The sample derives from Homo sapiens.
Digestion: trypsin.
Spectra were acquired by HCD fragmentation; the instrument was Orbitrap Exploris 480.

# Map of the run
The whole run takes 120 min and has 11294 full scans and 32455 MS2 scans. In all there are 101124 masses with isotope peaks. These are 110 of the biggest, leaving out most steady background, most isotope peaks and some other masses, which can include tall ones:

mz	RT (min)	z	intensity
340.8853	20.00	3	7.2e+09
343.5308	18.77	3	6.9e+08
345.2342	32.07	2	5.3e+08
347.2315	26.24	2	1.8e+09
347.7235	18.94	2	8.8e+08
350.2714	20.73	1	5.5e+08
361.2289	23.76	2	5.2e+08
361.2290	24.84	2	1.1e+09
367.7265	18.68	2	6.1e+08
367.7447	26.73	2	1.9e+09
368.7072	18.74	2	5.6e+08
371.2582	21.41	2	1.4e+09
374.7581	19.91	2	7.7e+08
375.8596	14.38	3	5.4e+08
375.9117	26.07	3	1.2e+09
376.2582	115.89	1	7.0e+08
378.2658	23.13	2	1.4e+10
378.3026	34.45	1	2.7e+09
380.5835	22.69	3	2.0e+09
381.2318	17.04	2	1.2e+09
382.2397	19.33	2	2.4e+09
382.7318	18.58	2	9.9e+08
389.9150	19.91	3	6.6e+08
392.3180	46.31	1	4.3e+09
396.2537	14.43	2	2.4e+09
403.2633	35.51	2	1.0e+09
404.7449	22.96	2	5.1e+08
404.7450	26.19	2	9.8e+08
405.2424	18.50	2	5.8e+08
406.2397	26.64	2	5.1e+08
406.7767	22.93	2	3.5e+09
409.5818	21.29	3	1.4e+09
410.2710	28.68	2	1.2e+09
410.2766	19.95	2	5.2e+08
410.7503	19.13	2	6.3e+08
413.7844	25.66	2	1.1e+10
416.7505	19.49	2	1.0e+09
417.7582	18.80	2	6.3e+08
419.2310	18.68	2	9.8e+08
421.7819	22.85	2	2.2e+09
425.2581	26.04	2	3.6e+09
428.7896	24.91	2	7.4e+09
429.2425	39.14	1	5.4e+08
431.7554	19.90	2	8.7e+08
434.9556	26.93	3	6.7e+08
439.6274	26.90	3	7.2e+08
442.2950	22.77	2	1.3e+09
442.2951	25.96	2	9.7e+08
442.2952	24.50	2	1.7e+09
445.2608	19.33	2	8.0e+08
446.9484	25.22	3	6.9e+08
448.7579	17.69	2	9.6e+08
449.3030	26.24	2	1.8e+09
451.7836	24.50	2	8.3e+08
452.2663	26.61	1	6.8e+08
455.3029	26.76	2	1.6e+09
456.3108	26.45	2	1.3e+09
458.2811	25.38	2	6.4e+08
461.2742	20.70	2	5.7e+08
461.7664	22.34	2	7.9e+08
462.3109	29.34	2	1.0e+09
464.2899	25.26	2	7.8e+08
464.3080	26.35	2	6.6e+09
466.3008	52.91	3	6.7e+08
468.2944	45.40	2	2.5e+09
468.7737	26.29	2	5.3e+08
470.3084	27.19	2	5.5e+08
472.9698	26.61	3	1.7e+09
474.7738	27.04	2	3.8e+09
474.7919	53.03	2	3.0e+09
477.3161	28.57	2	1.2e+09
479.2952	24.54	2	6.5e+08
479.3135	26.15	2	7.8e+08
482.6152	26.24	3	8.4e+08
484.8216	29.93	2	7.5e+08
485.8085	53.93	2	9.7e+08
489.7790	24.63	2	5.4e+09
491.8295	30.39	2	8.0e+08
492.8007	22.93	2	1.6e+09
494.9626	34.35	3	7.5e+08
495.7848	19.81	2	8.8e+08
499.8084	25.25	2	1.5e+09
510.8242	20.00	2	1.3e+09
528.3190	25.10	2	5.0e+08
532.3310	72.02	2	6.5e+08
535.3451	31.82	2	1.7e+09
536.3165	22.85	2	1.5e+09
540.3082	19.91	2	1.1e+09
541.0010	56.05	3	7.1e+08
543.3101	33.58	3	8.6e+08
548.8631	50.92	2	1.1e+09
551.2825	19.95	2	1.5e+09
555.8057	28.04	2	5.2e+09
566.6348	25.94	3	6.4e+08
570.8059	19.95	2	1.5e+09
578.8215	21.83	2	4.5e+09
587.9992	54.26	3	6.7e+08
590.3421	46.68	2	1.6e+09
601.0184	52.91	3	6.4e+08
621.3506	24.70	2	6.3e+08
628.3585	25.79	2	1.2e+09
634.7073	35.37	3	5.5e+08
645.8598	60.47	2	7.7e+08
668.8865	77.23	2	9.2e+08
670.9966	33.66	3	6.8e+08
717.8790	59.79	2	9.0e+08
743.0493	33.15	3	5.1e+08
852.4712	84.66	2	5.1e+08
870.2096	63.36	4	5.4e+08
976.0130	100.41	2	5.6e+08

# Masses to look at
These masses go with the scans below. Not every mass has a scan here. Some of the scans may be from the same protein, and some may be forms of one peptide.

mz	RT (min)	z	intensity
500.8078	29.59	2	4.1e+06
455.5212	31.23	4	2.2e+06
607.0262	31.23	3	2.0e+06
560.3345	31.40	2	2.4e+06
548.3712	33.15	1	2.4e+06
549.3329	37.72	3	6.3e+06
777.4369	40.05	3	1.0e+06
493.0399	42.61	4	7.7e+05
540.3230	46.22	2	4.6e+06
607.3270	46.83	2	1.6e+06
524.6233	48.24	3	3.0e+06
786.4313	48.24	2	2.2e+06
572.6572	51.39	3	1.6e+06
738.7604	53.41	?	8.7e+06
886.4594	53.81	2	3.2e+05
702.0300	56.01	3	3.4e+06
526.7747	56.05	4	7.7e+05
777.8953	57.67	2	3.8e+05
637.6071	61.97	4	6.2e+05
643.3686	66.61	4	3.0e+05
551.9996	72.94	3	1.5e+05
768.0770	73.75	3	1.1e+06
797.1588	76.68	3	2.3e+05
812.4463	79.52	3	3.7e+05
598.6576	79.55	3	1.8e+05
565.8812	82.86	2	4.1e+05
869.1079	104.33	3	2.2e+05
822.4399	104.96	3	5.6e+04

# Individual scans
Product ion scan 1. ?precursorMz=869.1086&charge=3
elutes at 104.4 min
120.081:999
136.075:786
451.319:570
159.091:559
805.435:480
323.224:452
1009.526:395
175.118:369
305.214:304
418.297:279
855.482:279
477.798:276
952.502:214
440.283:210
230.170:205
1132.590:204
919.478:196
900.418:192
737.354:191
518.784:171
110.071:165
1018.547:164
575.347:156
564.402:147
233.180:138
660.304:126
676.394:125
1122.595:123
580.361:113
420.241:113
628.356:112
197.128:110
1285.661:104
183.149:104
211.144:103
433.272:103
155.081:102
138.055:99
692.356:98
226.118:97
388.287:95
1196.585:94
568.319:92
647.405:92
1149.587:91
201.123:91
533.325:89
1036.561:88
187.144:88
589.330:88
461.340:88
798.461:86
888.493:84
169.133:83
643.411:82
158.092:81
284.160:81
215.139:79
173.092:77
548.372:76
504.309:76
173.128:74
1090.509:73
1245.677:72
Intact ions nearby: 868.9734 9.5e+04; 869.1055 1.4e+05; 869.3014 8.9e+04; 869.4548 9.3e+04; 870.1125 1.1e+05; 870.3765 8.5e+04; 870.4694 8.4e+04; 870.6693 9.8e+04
Best hit: (+304.21)-QAATEFGWTLNYGGIALM(+15.99)WR (98%)
Protein: 6-phosphogluconate dehydrogenase, decarboxylating (PGD, P52209)
Labelled peaks:
m/z 120.081: imm F
m/z 136.075: imm Y
m/z 155.081: int(AT-H2O)
m/z 158.092: y1-NH3
m/z 159.091: imm W
m/z 173.092: int(AT)
m/z 175.118: y1
m/z 187.144: int(TL-CO)
m/z 197.128: int(TL-H2O)
m/z 215.139: int(TL)
m/z 305.214: intact tag
m/z 433.272: b1
m/z 504.309: b2
m/z 575.347: b3
m/z 628.356: y5-CH4SO
m/z 676.394: b4
m/z 692.356: y5
m/z 798.461: y7-CH4SO
m/z 805.435: b5
m/z 855.482: y8-CH4SO
m/z 919.478: y8
m/z 952.502: b6
m/z 1009.526: b7
m/z 1018.547: y9-CH4SO
m/z 1132.590: y10-CH4SO
m/z 1196.585: y10
m/z 1245.677: y11-CH4SO
Looks chimeric with: (+304.21)-GTC(+57.02)NYYANAYSFWLATIER/3 at m/z 868.75, with y5 589.330, b4 737.354, y7 888.493, b5 900.418, y9 1122.595, y10 1285.661

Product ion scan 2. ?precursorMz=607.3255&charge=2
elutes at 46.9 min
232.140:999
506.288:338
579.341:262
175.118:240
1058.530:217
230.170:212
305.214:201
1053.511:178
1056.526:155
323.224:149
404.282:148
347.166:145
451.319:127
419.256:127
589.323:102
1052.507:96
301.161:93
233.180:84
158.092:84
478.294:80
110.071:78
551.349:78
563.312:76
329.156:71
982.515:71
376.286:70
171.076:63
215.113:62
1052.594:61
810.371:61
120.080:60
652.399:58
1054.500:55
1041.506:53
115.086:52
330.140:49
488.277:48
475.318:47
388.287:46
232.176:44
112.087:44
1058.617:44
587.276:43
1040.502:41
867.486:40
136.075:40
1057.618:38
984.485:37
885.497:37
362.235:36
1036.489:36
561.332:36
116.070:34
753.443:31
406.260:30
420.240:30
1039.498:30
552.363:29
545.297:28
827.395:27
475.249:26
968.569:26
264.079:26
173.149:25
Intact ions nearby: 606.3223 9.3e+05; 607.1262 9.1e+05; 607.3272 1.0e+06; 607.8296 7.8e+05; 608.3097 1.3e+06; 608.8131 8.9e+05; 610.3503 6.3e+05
Best hit: (+304.21)-VFTTNN(+0.98)GR (99%)
Protein: Histone deacetylase complex subunit SAP18 (SAP18, O00422)
Labelled peaks:
m/z 112.087: imm R-NH3
m/z 120.080: imm F
m/z 158.092: y1-NH3
m/z 175.118: y1
m/z 215.113: y2-NH3
m/z 232.140: y2
m/z 305.214: intact tag
m/z 329.156: y3-H2O
m/z 330.140: y3-NH3
m/z 347.166: y3
m/z 376.286: a1
m/z 404.282: b1
m/z 551.349: b2
m/z 652.399: b3
m/z 753.443: b4
m/z 810.371: y7
m/z 867.486: b5
m/z 982.515: b6

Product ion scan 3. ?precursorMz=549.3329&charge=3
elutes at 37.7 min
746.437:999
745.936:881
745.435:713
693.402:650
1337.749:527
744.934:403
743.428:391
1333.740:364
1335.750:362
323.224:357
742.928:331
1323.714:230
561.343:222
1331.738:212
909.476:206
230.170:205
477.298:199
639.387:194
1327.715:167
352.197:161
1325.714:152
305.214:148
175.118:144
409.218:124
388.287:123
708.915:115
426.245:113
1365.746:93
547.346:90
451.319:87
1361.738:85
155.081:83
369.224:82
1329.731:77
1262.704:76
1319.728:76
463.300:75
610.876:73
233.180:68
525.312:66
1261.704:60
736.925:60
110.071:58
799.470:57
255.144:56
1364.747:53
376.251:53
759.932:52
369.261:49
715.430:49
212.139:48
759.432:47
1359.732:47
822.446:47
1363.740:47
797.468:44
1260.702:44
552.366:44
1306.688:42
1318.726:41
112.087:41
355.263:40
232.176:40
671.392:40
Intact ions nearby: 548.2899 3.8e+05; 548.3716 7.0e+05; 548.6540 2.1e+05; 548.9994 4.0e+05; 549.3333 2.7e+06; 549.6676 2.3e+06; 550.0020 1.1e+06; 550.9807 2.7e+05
Best hit: (+304.21)-K(+304.21)SEPAVGPPR (99%)
Protein: Sorbin and SH3 domain-containing protein 2 (SORBS2, O94875)
Labelled peaks:
m/z 112.087: imm R-NH3
m/z 175.118: y1
m/z 255.144: y2-NH3
m/z 305.214: intact tag
m/z 352.197: y3-NH3
m/z 369.224: y3
m/z 369.261: b1++
m/z 409.218: y4-NH3
m/z 426.245: y4
m/z 477.298: b3++
m/z 525.312: y5
m/z 561.343: b5++
m/z 610.876: b6++
m/z 639.387: b7++
m/z 693.402: y7
m/z 822.446: y8
m/z 909.476: y9

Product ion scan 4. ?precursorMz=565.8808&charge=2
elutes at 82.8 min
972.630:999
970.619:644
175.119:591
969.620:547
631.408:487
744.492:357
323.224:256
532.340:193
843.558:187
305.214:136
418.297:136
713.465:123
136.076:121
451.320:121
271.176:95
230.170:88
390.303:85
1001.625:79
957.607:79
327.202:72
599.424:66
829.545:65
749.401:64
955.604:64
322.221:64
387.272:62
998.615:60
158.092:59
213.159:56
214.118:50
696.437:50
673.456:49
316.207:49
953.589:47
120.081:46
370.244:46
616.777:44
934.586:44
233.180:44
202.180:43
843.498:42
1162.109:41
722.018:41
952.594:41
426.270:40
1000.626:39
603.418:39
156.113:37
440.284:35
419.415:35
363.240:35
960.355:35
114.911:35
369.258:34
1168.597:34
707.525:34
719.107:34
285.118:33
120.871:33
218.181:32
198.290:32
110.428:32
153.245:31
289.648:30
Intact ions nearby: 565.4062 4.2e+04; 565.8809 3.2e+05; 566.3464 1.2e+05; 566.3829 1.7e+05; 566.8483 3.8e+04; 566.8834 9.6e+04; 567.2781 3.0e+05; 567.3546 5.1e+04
Best hit: (+304.21)-INVIVLR (75%) or (+304.21)-LNVLVLR (10%)
Protein: Extracellular matrix protein 2 (ECM2, O94769) (or a close relative)
Labelled peaks under the best match:
m/z 158.092: y1-NH3
m/z 175.119: y1
m/z 271.176: y2-NH3
m/z 305.214: intact tag
m/z 327.202: int(NVI)
m/z 369.258: y3-H2O
m/z 370.244: y3-NH3
m/z 387.272: y3
m/z 390.303: a1
m/z 418.297: b1
m/z 426.270: int(NVIV)
m/z 532.340: b2
m/z 599.424: y5
m/z 603.418: a3
m/z 631.408: b3
m/z 696.437: y6-NH3
m/z 713.465: y6
m/z 744.492: b4
m/z 843.558: b5

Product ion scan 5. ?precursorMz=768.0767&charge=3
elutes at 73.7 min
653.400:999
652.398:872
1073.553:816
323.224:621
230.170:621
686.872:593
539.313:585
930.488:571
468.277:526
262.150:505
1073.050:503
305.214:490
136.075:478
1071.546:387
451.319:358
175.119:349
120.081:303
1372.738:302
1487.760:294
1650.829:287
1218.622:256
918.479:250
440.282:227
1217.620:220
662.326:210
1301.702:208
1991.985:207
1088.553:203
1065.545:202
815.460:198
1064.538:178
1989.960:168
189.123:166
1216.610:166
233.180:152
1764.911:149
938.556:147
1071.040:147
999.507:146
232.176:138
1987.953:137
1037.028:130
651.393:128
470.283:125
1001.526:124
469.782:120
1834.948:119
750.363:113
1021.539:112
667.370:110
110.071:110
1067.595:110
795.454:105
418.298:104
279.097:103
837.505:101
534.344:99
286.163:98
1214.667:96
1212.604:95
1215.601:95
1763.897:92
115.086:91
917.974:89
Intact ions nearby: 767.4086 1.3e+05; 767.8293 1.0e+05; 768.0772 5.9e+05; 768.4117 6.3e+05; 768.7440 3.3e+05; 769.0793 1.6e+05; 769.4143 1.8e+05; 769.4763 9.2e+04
Best hit: (+304.21)-YALYDASFETK(+304.21)E(+14.02)SR (90%)
Protein: Destrin (DSTN, P60981)
Labelled peaks:
m/z 120.081: imm F
m/z 136.075: imm Y
m/z 175.119: y1
m/z 262.150: y2
m/z 279.097: int(YD)
m/z 305.214: intact tag
m/z 440.282: a1
m/z 468.277: b1
m/z 469.782: y5++
m/z 470.283: y5++ M+1
m/z 539.313: b2
m/z 652.398: b3
m/z 686.872: y9++
m/z 815.460: b4
m/z 837.505: y4
m/z 917.974: y13++
m/z 930.488: b5
m/z 938.556: y5
m/z 1001.526: b6
m/z 1067.595: y6
m/z 1088.553: b7
m/z 1214.667: y7
m/z 1217.620: b8-H2O
m/z 1218.622: b8-H2O M+1
m/z 1301.702: y8
m/z 1372.738: y9
m/z 1487.760: y10
m/z 1650.829: y11
m/z 1763.897: y12
m/z 1764.911: y12 M+1
m/z 1834.948: y13

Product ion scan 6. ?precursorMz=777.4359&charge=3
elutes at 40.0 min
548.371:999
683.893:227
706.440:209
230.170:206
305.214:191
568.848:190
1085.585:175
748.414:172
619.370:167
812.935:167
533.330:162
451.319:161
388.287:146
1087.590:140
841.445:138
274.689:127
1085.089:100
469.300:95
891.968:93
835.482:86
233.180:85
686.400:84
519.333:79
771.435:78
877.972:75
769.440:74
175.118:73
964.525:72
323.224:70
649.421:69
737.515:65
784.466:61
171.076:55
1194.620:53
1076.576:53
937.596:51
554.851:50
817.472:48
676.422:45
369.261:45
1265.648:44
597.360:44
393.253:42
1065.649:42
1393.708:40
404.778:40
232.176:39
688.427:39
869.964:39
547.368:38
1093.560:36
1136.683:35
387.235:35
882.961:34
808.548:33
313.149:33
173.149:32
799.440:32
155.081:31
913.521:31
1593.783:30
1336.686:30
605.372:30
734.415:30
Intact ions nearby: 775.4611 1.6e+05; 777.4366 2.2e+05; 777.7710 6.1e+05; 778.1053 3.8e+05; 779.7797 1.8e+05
Best hit: (+304.21)-K(+304.21)AEGAATEEEGTPK(+304.21) (99%)
Protein: Brain acid soluble protein 1 (BASP1, P80723)
Labelled peaks:
m/z 274.689: y2++
m/z 305.214: intact tag
m/z 369.261: b1++
m/z 404.778: b2++
m/z 451.319: y1
m/z 469.300: b3++
m/z 533.330: b5++
m/z 548.371: y2
m/z 568.848: b6++
m/z 619.370: b7++
m/z 649.421: y3
m/z 683.893: b8++
m/z 688.427: y4-H2O
m/z 706.440: y4
m/z 737.515: b1
m/z 748.414: b9++
m/z 771.435: p-H2O+++
m/z 808.548: b2
m/z 812.935: b10++
m/z 817.472: y5-H2O
m/z 835.482: y5
m/z 841.445: b11++
m/z 882.961: b12-H2O++
m/z 891.968: b12++
m/z 937.596: b3
m/z 964.525: y6
m/z 1065.649: b5
m/z 1093.560: y7
m/z 1136.683: b6
m/z 1194.620: y8
m/z 1265.648: y9
m/z 1336.686: y10
m/z 1393.708: y11
m/z 1593.783: y13

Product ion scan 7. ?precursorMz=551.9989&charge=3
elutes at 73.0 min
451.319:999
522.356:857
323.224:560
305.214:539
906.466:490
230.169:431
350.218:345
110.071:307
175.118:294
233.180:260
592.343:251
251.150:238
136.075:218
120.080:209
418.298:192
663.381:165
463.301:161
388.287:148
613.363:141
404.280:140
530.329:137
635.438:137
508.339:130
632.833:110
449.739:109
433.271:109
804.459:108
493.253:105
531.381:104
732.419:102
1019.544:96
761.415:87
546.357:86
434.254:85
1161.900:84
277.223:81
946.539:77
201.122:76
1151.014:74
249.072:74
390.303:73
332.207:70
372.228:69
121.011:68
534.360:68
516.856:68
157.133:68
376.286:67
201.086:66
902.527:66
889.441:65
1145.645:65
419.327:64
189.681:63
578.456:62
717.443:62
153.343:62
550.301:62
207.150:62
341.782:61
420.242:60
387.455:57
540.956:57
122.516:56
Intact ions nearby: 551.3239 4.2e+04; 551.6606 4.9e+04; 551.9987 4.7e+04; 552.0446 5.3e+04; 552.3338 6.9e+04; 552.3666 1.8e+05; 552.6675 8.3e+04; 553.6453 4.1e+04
Best hit: IHVLEAQDLIAK(+304.21) (99%)
Protein: Extended synaptotagmin-1 (ESYT1, Q9BSJ8)
Labelled peaks:
m/z 110.071: imm H
m/z 251.150: b2
m/z 305.214: intact tag
m/z 332.207: b3-H2O
m/z 350.218: b3
m/z 451.319: y1
m/z 463.301: b4
m/z 522.356: y2
m/z 592.343: b5
m/z 635.438: y3
m/z 663.381: b6
m/z 889.441: b8-NH3
m/z 906.466: b8
m/z 1019.544: b9

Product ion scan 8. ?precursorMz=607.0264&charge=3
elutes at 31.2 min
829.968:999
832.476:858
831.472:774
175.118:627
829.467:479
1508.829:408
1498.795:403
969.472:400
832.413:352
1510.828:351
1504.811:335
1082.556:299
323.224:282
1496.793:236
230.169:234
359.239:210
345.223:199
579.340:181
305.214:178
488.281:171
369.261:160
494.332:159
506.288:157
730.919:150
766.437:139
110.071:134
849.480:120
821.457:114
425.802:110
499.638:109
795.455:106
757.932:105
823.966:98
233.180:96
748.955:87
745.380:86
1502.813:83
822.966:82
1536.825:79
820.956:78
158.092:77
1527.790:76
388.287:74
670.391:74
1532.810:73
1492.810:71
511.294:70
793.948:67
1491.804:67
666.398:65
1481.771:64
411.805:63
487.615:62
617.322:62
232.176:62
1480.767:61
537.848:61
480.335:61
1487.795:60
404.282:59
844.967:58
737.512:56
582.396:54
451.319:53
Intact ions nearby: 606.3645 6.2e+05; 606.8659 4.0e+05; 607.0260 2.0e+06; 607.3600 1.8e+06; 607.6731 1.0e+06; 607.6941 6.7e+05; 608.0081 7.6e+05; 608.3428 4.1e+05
Best hit: (+304.21)-K(+304.21)IHSQEEALR (99%)
Protein: Pyridoxal kinase (PDXK, O00764)
Labelled peaks:
m/z 110.071: imm H
m/z 158.092: y1-NH3
m/z 175.118: y1
m/z 305.214: intact tag
m/z 359.239: y3
m/z 369.261: b1++
m/z 425.802: b2++
m/z 488.281: y4
m/z 494.332: b3++
m/z 537.848: b4++
m/z 617.322: y5
m/z 666.398: b6++
m/z 730.919: b7++
m/z 737.512: b1
m/z 745.380: y6
m/z 766.437: b8++
m/z 832.413: y7
m/z 969.472: y8
m/z 1082.556: y9

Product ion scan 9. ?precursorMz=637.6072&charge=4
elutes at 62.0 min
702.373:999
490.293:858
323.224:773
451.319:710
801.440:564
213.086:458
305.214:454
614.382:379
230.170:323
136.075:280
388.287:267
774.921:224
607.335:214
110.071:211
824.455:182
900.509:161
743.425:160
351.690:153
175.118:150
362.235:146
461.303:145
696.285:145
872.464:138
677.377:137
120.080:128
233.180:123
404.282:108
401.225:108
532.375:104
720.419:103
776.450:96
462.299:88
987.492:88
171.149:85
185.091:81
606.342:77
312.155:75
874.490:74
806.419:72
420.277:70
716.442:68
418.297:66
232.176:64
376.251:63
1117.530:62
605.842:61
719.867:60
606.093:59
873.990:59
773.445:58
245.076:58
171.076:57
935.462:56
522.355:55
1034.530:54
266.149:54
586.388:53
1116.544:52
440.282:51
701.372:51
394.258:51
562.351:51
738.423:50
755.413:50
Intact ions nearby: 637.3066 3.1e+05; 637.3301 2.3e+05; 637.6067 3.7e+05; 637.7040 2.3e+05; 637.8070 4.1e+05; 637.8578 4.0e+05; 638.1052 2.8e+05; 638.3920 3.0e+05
Best hit: (+304.21)-GQPDVVVK(+304.21)EDEEYK(+304.21) (99%)
Protein: Acetyl-CoA acetyltransferase, mitochondrial (ACAT1, P24752)
Labelled peaks:
m/z 136.075: imm Y
m/z 185.091: int(PD-CO)
m/z 213.086: int(PD)
m/z 245.076: int(ED)
m/z 305.214: intact tag
m/z 312.155: int(PDV)
m/z 362.235: b1
m/z 451.319: y1
m/z 462.299: a2
m/z 490.293: b2
m/z 532.375: int(VK(+304.21))
m/z 562.351: int(K(+304.21)E)
m/z 614.382: y2
m/z 677.377: int(K(+304.21)ED)
m/z 702.373: b4
m/z 716.442: b8++
m/z 743.425: y3
m/z 773.445: a5
m/z 774.921: y7++
m/z 776.450: int(VK(+304.21)ED)
m/z 801.440: b5
m/z 806.419: int(K(+304.21)EDE)
m/z 824.455: y8++
m/z 872.464: y4
m/z 873.990: y9++
m/z 874.490: y9++ M+1
m/z 900.509: b6
m/z 987.492: y5
m/z 1116.544: y6

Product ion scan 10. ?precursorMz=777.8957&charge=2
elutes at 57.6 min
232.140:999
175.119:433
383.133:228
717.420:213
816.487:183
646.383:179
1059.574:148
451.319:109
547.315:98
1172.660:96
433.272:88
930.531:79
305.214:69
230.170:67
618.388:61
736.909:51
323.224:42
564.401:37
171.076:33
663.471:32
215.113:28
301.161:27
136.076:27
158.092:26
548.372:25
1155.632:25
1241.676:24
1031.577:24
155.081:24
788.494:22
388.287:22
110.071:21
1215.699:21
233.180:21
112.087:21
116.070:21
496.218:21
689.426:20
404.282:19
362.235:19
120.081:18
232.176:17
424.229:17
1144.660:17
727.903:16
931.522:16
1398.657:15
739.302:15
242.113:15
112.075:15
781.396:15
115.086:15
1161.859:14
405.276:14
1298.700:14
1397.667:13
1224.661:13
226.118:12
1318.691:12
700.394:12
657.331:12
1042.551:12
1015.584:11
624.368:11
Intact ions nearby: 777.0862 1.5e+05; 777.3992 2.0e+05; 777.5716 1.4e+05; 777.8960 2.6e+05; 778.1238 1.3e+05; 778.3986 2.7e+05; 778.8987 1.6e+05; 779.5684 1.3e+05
Best hit: (+304.21)-QNVAVNELC(+47.98)GR (90%)
Protein: Zyxin (ZYX, Q15942)
Labelled peaks:
m/z 112.087: imm R-NH3
m/z 158.092: y1-NH3
m/z 175.119: y1
m/z 215.113: y2-NH3
m/z 232.140: y2
m/z 305.214: intact tag
m/z 383.133: y3
m/z 405.276: a1
m/z 433.272: b1
m/z 496.218: y4
m/z 547.315: b2
m/z 618.388: a3
m/z 646.383: b3
m/z 689.426: a4
m/z 700.394: b4-NH3
m/z 717.420: b4
m/z 739.302: y6
m/z 788.494: a5
m/z 816.487: b5
m/z 930.531: b6
m/z 1031.577: a7
m/z 1042.551: b7-NH3
m/z 1059.574: b7
m/z 1144.660: a8
m/z 1155.632: b8-NH3
m/z 1172.660: b8

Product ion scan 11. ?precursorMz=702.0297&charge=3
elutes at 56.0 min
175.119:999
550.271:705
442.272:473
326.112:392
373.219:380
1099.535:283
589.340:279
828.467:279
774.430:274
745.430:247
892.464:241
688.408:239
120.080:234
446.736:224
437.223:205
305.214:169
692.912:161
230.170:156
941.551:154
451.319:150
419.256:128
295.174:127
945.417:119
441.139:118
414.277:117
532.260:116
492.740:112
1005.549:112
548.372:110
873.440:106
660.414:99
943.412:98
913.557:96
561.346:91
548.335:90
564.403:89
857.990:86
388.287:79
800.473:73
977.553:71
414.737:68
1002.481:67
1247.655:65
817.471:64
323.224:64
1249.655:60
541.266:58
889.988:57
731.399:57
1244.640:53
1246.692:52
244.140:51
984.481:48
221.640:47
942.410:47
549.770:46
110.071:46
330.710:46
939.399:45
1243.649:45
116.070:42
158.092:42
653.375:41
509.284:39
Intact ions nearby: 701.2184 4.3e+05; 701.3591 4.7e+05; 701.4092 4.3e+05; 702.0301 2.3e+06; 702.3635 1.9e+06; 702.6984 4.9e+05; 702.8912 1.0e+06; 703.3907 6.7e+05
Best hit: (+304.21)-HFVGM(+15.99)LPEK(+304.21)DC(+47.98)R (90%)
Protein: Destrin (DSTN, P60981)
Labelled peaks:
m/z 110.071: imm H
m/z 120.080: imm F
m/z 158.092: y1-NH3
m/z 175.119: y1
m/z 221.640: b1++
m/z 295.174: b2++
m/z 305.214: intact tag
m/z 326.112: y2
m/z 373.219: b4++
m/z 414.277: a1
m/z 437.223: y4++
m/z 441.139: y3
m/z 442.272: b1
m/z 446.736: b5++
m/z 492.740: y5-H2O++
m/z 541.266: y6-H2O++
m/z 548.335: int(K(+304.21)D)
m/z 550.271: y6++
m/z 561.346: a2
m/z 589.340: b2
m/z 660.414: a3
m/z 688.408: b3
m/z 745.430: b4
m/z 774.430: int(PEK(+304.21)D)
m/z 828.467: b5-CH4SO
m/z 873.440: y4
m/z 889.988: b10++
m/z 892.464: b5
m/z 941.551: b6-CH4SO
m/z 977.553: a6
m/z 1002.481: y5
m/z 1005.549: b6
m/z 1099.535: y6

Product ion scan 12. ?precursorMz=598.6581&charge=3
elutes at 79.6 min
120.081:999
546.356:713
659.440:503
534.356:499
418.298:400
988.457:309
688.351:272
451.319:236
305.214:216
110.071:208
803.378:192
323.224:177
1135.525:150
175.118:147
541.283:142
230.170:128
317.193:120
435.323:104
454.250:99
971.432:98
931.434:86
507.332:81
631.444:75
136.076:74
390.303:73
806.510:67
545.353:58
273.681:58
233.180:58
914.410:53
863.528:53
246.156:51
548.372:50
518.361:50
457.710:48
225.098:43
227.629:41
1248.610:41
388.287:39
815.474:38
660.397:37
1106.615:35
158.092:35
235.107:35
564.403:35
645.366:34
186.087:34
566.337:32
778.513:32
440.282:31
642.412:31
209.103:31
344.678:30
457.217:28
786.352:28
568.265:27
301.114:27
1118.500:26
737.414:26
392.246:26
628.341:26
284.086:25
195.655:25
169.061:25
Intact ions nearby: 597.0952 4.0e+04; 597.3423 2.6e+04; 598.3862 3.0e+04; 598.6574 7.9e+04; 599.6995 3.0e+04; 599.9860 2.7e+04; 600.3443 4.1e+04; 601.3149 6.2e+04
Best hit: (+304.21)-LQLFGQDFSHAAR (99%)
Protein: Rho GTPase-activating protein 45 (ARHGAP45, Q92619)
Labelled peaks:
m/z 110.071: imm H
m/z 120.081: imm F
m/z 158.092: y1-NH3
m/z 175.118: y1
m/z 186.087: int(GQ)
m/z 209.103: int(HA)
m/z 225.098: int(SH)
m/z 227.629: y4++
m/z 235.107: int(FS)
m/z 246.156: y2
m/z 301.114: int(GQD)
m/z 305.214: intact tag
m/z 317.193: y3
m/z 344.678: y6++
m/z 390.303: a1
m/z 418.298: b1
m/z 454.250: y4
m/z 457.217: y8-H2O++
m/z 457.710: y8-NH3++
m/z 518.361: a2
m/z 541.283: y5
m/z 546.356: b2
m/z 568.265: y10++
m/z 631.444: a3
m/z 642.412: b3-NH3
m/z 659.440: b3
m/z 688.351: y6
m/z 778.513: a4
m/z 786.352: y7-NH3
m/z 803.378: y7
m/z 806.510: b4
m/z 863.528: b5
m/z 914.410: y8-NH3
m/z 931.434: y8
m/z 971.432: y9-NH3
m/z 988.457: y9
m/z 1106.615: b7
m/z 1118.500: y10-NH3
m/z 1135.525: y10
m/z 1248.610: y11

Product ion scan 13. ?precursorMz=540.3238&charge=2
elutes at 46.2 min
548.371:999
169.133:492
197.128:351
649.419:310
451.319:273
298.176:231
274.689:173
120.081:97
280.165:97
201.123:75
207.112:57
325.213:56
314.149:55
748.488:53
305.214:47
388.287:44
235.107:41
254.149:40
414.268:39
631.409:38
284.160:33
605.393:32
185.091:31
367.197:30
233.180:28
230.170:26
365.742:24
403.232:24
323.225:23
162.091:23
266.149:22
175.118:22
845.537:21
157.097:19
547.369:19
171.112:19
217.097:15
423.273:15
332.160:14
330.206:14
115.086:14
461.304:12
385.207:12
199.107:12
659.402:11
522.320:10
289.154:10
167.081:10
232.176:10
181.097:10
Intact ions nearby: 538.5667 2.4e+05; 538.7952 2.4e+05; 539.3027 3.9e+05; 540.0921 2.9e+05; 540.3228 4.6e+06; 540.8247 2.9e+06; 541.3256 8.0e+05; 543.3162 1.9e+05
Best hit: FSPVTPK(+304.21) (99%)
Protein: Zyxin (ZYX, Q15942)
Labelled peaks:
m/z 120.081: imm F
m/z 157.097: int(SP-CO)
m/z 167.081: int(SP-H2O)
m/z 169.133: int(PV-CO)
m/z 171.112: int(TP-CO)
m/z 181.097: int(TP-H2O)
m/z 185.091: int(SP)
m/z 197.128: int(PV)
m/z 199.107: int(TP)
m/z 201.123: int(VT)
m/z 207.112: a2
m/z 217.097: b2-H2O
m/z 235.107: b2
m/z 266.149: int(SPV-H2O)
m/z 280.165: int(PVT-H2O)
m/z 284.160: int(SPV)
m/z 298.176: int(PVT)
m/z 305.214: intact tag
m/z 314.149: b3-H2O
m/z 332.160: b3
m/z 365.742: y4-H2O++
m/z 385.207: int(SPVT)
m/z 414.268: y5-H2O++
m/z 423.273: y5++
m/z 451.319: y1
m/z 548.371: y2
m/z 631.409: y3-H2O
m/z 649.419: y3
m/z 748.488: y4
m/z 845.537: y5

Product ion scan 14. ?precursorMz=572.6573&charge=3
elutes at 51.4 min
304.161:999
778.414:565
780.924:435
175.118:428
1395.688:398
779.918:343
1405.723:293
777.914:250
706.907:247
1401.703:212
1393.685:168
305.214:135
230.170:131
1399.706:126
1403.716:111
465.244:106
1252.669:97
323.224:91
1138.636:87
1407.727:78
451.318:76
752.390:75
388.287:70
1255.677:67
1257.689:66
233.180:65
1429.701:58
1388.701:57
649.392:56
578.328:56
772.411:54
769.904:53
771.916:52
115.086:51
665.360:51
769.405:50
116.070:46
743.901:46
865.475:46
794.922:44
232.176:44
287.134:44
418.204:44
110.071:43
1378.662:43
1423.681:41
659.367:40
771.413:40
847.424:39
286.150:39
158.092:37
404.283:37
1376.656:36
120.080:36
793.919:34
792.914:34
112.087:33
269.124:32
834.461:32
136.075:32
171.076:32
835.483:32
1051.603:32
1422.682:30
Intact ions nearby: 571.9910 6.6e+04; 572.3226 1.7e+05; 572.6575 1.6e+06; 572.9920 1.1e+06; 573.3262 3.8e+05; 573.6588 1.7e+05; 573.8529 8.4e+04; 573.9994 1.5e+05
Best hit: (+304.21)-C(+57.02)LSSLK(+304.21)DER (99%)
Protein: 6-phosphogluconate dehydrogenase, decarboxylating (PGD, P52209)
Labelled peaks:
m/z 112.087: imm R-NH3
m/z 158.092: y1-NH3
m/z 175.118: y1
m/z 286.150: y2-H2O
m/z 287.134: y2-NH3
m/z 304.161: y2
m/z 305.214: intact tag
m/z 465.244: b1
m/z 578.328: b2
m/z 649.392: b6++
m/z 665.360: b3
m/z 706.907: b7++
m/z 752.390: b4
m/z 834.461: y4-NH3
m/z 865.475: b5
m/z 1051.603: y6
m/z 1138.636: y7

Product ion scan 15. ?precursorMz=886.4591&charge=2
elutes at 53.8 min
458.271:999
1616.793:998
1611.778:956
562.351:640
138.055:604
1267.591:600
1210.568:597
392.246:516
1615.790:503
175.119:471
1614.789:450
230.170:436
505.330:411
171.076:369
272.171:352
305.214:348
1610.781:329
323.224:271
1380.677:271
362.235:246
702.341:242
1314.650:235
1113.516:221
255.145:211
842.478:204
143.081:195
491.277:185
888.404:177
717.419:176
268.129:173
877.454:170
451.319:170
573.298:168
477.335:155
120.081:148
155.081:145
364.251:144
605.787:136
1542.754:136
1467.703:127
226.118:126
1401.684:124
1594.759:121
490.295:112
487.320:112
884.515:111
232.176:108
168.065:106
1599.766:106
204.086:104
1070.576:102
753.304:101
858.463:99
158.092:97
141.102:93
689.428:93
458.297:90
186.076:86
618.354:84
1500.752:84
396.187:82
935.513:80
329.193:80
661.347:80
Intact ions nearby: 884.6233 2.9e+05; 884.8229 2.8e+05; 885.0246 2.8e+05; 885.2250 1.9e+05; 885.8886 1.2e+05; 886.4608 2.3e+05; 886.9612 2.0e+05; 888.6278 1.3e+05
Best hit: (+304.21)-SLGPPQGEEDSVPR (99%)
Protein: DNA-dependent protein kinase catalytic subunit (PRKDC, P78527)
Labelled peaks:
m/z 155.081: int(GP)
m/z 158.092: y1-NH3
m/z 175.119: y1
m/z 226.118: int(PQ)
m/z 255.145: y2-NH3
m/z 272.171: y2
m/z 305.214: intact tag
m/z 364.251: a1
m/z 392.246: b1
m/z 458.271: y4
m/z 477.335: a2
m/z 487.320: b2-H2O
m/z 505.330: b2
m/z 562.351: b3
m/z 573.298: y5
m/z 605.787: y11++
m/z 702.341: y6
m/z 877.454: p-H2O++
m/z 884.515: b6
m/z 888.404: y8
m/z 1070.576: b8
m/z 1113.516: y10
m/z 1210.568: y11
m/z 1267.591: y12
m/z 1314.650: b10
m/z 1380.677: y13
m/z 1401.684: b11
m/z 1500.752: b12

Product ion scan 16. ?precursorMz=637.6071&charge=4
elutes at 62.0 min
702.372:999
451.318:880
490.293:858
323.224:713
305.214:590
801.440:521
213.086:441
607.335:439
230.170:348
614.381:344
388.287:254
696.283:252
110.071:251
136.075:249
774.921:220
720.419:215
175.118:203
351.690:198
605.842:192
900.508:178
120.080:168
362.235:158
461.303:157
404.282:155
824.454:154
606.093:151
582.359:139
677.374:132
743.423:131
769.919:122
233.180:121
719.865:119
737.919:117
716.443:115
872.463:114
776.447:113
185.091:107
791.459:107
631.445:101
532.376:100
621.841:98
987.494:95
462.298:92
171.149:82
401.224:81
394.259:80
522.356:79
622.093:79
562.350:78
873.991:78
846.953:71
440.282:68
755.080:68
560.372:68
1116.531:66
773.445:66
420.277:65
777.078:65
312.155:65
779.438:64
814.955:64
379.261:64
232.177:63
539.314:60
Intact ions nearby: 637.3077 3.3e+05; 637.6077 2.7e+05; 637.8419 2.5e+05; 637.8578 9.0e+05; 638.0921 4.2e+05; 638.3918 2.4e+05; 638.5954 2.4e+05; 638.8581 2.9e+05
The same precursor as scan 9 and at about the same time. The peaks in common include that scan's y2, y3, y4, y5, y6, y7++, y8++ and y9++.
Best hit: (+304.21)-GQPDVVVK(+304.21)EDEEYK(+304.21) (99%)
Protein: Acetyl-CoA acetyltransferase, mitochondrial (ACAT1, P24752)
Labelled peaks:
m/z 136.075: imm Y
m/z 185.091: int(PD-CO)
m/z 213.086: int(PD)
m/z 305.214: intact tag
m/z 312.155: int(PDV)
m/z 362.235: b1
m/z 451.318: y1
m/z 462.298: a2
m/z 490.293: b2
m/z 532.376: int(VK(+304.21))
m/z 562.350: int(K(+304.21)E)
m/z 614.381: y2
m/z 631.445: int(VVK(+304.21))
m/z 677.374: int(K(+304.21)ED)
m/z 702.372: b4
m/z 716.443: b8++
m/z 743.423: y3
m/z 773.445: a5
m/z 774.921: y7++
m/z 776.447: int(VK(+304.21)ED)
m/z 801.440: b5
m/z 824.454: y8++
m/z 872.463: y4
m/z 873.991: y9++
m/z 900.508: b6
m/z 987.494: y5
m/z 1116.531: y6

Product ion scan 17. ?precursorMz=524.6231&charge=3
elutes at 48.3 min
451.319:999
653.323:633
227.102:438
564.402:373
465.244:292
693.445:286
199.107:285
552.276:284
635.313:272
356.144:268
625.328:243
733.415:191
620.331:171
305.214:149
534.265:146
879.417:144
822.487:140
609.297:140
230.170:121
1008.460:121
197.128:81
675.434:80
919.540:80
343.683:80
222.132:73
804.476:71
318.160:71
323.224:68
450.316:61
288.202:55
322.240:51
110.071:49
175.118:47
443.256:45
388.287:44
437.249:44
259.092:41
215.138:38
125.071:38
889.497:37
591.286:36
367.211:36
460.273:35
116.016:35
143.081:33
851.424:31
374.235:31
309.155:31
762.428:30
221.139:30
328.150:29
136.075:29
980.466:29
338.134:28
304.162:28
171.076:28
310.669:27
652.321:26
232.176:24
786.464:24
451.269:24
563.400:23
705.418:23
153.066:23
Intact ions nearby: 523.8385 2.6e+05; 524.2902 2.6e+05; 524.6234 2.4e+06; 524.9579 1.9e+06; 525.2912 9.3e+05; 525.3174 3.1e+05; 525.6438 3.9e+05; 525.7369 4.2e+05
Best hit: (+304.21)-C(+57.02)STPEEIK(+304.21) (99%)
Protein: Destrin (DSTN, P60981)
Labelled peaks:
m/z 199.107: int(TP)
m/z 227.102: int(PE)
m/z 259.092: int(EE)
m/z 305.214: intact tag
m/z 328.150: int(TPE)
m/z 338.134: int(PEE-H2O)
m/z 356.144: int(PEE)
m/z 437.249: a1
m/z 451.269: y5-H2O++
m/z 451.319: y1
m/z 460.273: y5++
m/z 465.244: b1
m/z 534.265: b2-H2O
m/z 552.276: b2
m/z 564.402: y2
m/z 625.328: a3
m/z 635.313: b3-H2O
m/z 653.323: b3
m/z 675.434: y3-H2O
m/z 693.445: y3
m/z 804.476: y4-H2O
m/z 822.487: y4
m/z 851.424: a5
m/z 879.417: b5
m/z 919.540: y5
m/z 980.466: a6
m/z 1008.460: b6

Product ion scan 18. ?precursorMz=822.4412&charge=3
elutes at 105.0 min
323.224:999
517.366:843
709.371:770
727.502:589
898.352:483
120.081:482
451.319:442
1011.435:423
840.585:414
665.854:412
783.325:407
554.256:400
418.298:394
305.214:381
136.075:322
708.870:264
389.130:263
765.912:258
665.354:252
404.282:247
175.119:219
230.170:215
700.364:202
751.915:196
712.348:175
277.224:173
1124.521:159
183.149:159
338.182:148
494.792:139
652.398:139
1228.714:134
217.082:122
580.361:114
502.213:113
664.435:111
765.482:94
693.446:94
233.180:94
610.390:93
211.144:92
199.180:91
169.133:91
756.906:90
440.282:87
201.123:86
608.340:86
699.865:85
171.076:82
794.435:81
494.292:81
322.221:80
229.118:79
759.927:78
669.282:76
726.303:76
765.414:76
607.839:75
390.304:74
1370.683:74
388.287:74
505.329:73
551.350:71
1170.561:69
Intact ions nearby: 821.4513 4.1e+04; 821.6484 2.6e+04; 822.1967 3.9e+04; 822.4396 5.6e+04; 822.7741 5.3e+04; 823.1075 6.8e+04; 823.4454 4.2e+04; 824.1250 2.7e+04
Best hit: (+304.21)-LVPLLDTGDIIIDGGN(+0.98)SEYR (99%)
Protein: 6-phosphogluconate dehydrogenase, decarboxylating (PGD, P52209)
Labelled peaks:
m/z 136.075: imm Y
m/z 175.119: y1
m/z 305.214: intact tag
m/z 338.182: y2
m/z 389.130: int(DTGD)
m/z 390.304: a1
m/z 418.298: b1
m/z 517.366: b2
m/z 554.256: y4
m/z 669.282: y5
m/z 726.303: y6
m/z 727.502: b4
m/z 783.325: y7
m/z 840.585: b5
m/z 898.352: y8
m/z 1011.435: y9
m/z 1124.521: y10
m/z 1228.714: b9

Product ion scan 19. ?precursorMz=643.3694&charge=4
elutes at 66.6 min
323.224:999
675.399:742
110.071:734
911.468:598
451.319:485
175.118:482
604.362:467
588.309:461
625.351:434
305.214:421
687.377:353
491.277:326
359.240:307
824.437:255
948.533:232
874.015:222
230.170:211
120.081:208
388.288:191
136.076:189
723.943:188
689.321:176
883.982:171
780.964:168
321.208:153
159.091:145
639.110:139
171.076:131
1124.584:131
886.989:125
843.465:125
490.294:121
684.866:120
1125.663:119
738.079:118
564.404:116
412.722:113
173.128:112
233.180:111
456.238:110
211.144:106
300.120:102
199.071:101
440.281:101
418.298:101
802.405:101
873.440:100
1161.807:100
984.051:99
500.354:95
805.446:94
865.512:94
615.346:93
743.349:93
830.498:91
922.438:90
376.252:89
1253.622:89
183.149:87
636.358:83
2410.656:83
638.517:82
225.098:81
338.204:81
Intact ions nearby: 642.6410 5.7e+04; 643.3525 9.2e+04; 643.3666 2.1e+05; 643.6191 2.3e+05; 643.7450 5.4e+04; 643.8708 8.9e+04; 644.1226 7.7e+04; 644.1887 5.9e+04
Best hit: (+304.21)-GEIAPLK(+304.21)ENVSHVNDLAR (99%)
Protein: Dystrophin (DMD, P11532)
Labelled peaks:
m/z 110.071: imm H
m/z 175.118: y1
m/z 183.149: int(PL-CO)
m/z 211.144: int(PL)
m/z 225.098: int(SH)
m/z 305.214: intact tag
m/z 359.240: y3
m/z 412.722: y7++
m/z 456.238: y8++
m/z 491.277: b2
m/z 588.309: y5
m/z 604.362: b3
m/z 639.110: p-NH3++++
m/z 675.399: b4
m/z 687.377: y6
m/z 723.943: b8++
m/z 738.079: b15+++
m/z 780.964: b9++
m/z 824.437: y7
m/z 830.498: b10++
m/z 843.465: y12++
m/z 874.015: b11++
m/z 911.468: y8
m/z 948.533: y14++
m/z 984.051: y15++
m/z 1124.584: y10
m/z 1253.622: y11

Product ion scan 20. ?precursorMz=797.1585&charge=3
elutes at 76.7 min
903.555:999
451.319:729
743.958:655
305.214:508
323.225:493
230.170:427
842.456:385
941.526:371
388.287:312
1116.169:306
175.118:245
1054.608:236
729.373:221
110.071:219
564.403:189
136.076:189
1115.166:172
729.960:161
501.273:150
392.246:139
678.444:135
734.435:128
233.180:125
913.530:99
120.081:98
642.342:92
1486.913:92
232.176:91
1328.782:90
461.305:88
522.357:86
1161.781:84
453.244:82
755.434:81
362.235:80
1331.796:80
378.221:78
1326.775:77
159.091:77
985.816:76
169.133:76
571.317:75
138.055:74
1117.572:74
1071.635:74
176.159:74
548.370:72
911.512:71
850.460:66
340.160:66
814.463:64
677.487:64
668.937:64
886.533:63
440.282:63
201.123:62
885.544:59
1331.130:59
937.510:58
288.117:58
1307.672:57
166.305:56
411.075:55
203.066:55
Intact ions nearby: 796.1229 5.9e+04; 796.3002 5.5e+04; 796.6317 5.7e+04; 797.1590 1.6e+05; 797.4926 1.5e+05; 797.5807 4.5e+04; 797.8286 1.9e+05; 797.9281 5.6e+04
Best hit: (+304.21)-SYSSIVLK(+304.21)PQNIK(+304.21) (99%)
Protein: Extracellular matrix protein 2 (ECM2, O94769)
Labelled peaks:
m/z 136.076: imm Y
m/z 201.123: int(SI)
m/z 305.214: intact tag
m/z 340.160: int(PQN)
m/z 392.246: b1
m/z 451.319: y1
m/z 453.244: int(PQNI)
m/z 564.403: y2
m/z 642.342: b3
m/z 678.444: y3
m/z 729.373: b4
m/z 743.958: b8++
m/z 814.463: a5
m/z 842.456: b5
m/z 886.533: y5-NH3
m/z 903.555: y5
m/z 913.530: b11++
m/z 941.526: b6
m/z 1054.608: b7
m/z 1486.913: b8

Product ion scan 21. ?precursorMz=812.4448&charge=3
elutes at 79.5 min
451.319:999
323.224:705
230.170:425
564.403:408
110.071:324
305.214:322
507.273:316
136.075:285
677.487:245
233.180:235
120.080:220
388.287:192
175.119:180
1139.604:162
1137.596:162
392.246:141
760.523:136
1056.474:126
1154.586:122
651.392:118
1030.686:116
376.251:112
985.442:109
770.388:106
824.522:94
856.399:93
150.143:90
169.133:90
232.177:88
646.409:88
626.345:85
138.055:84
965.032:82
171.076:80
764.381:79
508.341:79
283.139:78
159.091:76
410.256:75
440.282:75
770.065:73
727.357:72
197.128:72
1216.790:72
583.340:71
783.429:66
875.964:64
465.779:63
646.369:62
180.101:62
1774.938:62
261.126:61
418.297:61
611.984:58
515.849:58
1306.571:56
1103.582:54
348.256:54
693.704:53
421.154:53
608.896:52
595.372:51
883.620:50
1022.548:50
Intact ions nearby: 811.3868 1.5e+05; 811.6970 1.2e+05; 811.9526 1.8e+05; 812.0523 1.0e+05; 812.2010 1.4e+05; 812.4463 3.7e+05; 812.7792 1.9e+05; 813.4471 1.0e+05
Best hit: (+304.21)-SN(+0.98)GYEEAYSVFK(+304.21)K(+304.21) (99%)
Protein: Platelet-activating factor acetylhydrolase IB subunit beta (PAFAH1B1, P43034)
Labelled peaks:
m/z 120.080: imm F
m/z 136.075: imm Y
m/z 305.214: intact tag
m/z 392.246: b1
m/z 451.319: y1
m/z 507.273: b2
m/z 515.849: y3++
m/z 608.896: y5++
m/z 727.357: b4
m/z 856.399: b5
m/z 883.620: y2
m/z 965.032: y11++
m/z 985.442: b6
m/z 1022.548: y12++
m/z 1030.686: y3
m/z 1056.474: b7
m/z 1216.790: y5
m/z 1306.571: b9

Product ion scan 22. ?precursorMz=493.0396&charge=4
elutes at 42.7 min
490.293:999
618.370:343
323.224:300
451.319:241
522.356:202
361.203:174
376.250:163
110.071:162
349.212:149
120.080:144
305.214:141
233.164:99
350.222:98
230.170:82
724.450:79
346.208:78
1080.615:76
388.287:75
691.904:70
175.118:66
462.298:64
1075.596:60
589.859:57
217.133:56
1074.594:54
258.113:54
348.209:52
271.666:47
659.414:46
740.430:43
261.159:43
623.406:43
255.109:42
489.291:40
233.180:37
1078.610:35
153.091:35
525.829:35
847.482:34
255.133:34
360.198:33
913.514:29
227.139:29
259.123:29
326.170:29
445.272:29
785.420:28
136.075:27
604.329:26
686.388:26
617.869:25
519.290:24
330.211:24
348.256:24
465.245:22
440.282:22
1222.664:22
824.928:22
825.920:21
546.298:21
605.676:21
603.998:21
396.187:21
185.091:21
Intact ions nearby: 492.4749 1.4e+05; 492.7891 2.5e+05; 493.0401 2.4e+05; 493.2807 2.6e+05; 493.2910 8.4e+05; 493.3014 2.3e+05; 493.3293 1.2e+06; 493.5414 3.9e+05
Best hit: unidentified

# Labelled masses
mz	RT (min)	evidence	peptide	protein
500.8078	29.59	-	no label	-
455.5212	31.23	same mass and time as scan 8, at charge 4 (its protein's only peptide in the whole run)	(+304.21)-K(+304.21)IHSQEEALR	PDXK (rests on one peptide)
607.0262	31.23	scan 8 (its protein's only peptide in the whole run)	(+304.21)-K(+304.21)IHSQEEALR	PDXK (rests on one peptide)
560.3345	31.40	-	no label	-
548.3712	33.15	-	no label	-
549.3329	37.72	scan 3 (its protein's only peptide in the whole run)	(+304.21)-K(+304.21)SEPAVGPPR	SORBS2 (rests on one peptide)
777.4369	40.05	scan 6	(+304.21)-K(+304.21)AEGAATEEEGTPK(+304.21)	BASP1
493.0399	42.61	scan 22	no label	-
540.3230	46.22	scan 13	FSPVTPK(+304.21)	ZYX
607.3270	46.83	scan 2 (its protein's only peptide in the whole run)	(+304.21)-VFTTNN(+0.98)GR	SAP18 (rests on one peptide)
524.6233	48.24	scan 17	(+304.21)-C(+57.02)STPEEIK(+304.21)	DSTN
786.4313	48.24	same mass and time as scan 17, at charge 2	(+304.21)-C(+57.02)STPEEIK(+304.21)	DSTN
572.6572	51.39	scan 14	(+304.21)-C(+57.02)LSSLK(+304.21)DER	PGD
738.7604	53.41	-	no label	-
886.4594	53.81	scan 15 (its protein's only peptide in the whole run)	(+304.21)-SLGPPQGEEDSVPR	PRKDC (rests on one peptide)
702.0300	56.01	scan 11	(+304.21)-HFVGM(+15.99)LPEK(+304.21)DC(+47.98)R	DSTN
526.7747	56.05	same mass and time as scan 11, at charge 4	(+304.21)-HFVGM(+15.99)LPEK(+304.21)DC(+47.98)R	DSTN
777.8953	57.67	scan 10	(+304.21)-QNVAVNELC(+47.98)GR	ZYX
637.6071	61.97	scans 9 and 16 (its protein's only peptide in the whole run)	(+304.21)-GQPDVVVK(+304.21)EDEEYK(+304.21)	ACAT1 (rests on one peptide)
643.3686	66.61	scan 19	(+304.21)-GEIAPLK(+304.21)ENVSHVNDLAR	DMD
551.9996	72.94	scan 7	IHVLEAQDLIAK(+304.21)	ESYT1
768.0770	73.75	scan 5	(+304.21)-YALYDASFETK(+304.21)E(+14.02)SR	DSTN
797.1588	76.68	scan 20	(+304.21)-SYSSIVLK(+304.21)PQNIK(+304.21)	ECM2
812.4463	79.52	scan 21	(+304.21)-SN(+0.98)GYEEAYSVFK(+304.21)K(+304.21)	PAFAH1B1
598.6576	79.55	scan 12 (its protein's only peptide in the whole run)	(+304.21)-LQLFGQDFSHAAR	ARHGAP45 (rests on one peptide)
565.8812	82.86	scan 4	(+304.21)-INVIVLR (I or L uncertain)	ECM2 (or a close relative)
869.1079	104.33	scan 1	(+304.21)-QAATEFGWTLNYGGIALM(+15.99)WR	PGD
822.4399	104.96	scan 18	(+304.21)-LVPLLDTGDIIIDGGN(+0.98)SEYR	PGD

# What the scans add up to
- Scans 1, 14 and 18: 3 peptides of 6-phosphogluconate dehydrogenase, decarboxylating (PGD, P52209). These scans cover residues 88-107, 289-297 and 344-363 of its 483 residues.
- Scans 4 and 20: 2 peptides of Extracellular matrix protein 2 (ECM2, O94769). These scans cover residues 511-517 and 687-699 of its 699 residues. 1 of the peptides could also come from a close relative.
- Scans 5, 11 and 17: 3 peptides of Destrin (DSTN, P60981). These scans cover residues 23-30 and 70-95 of its 165 residues.
- Scans 10 and 13: 2 peptides of Zyxin (ZYX, Q15942). These scans cover residues 266-272 and 376-386 of its 572 residues.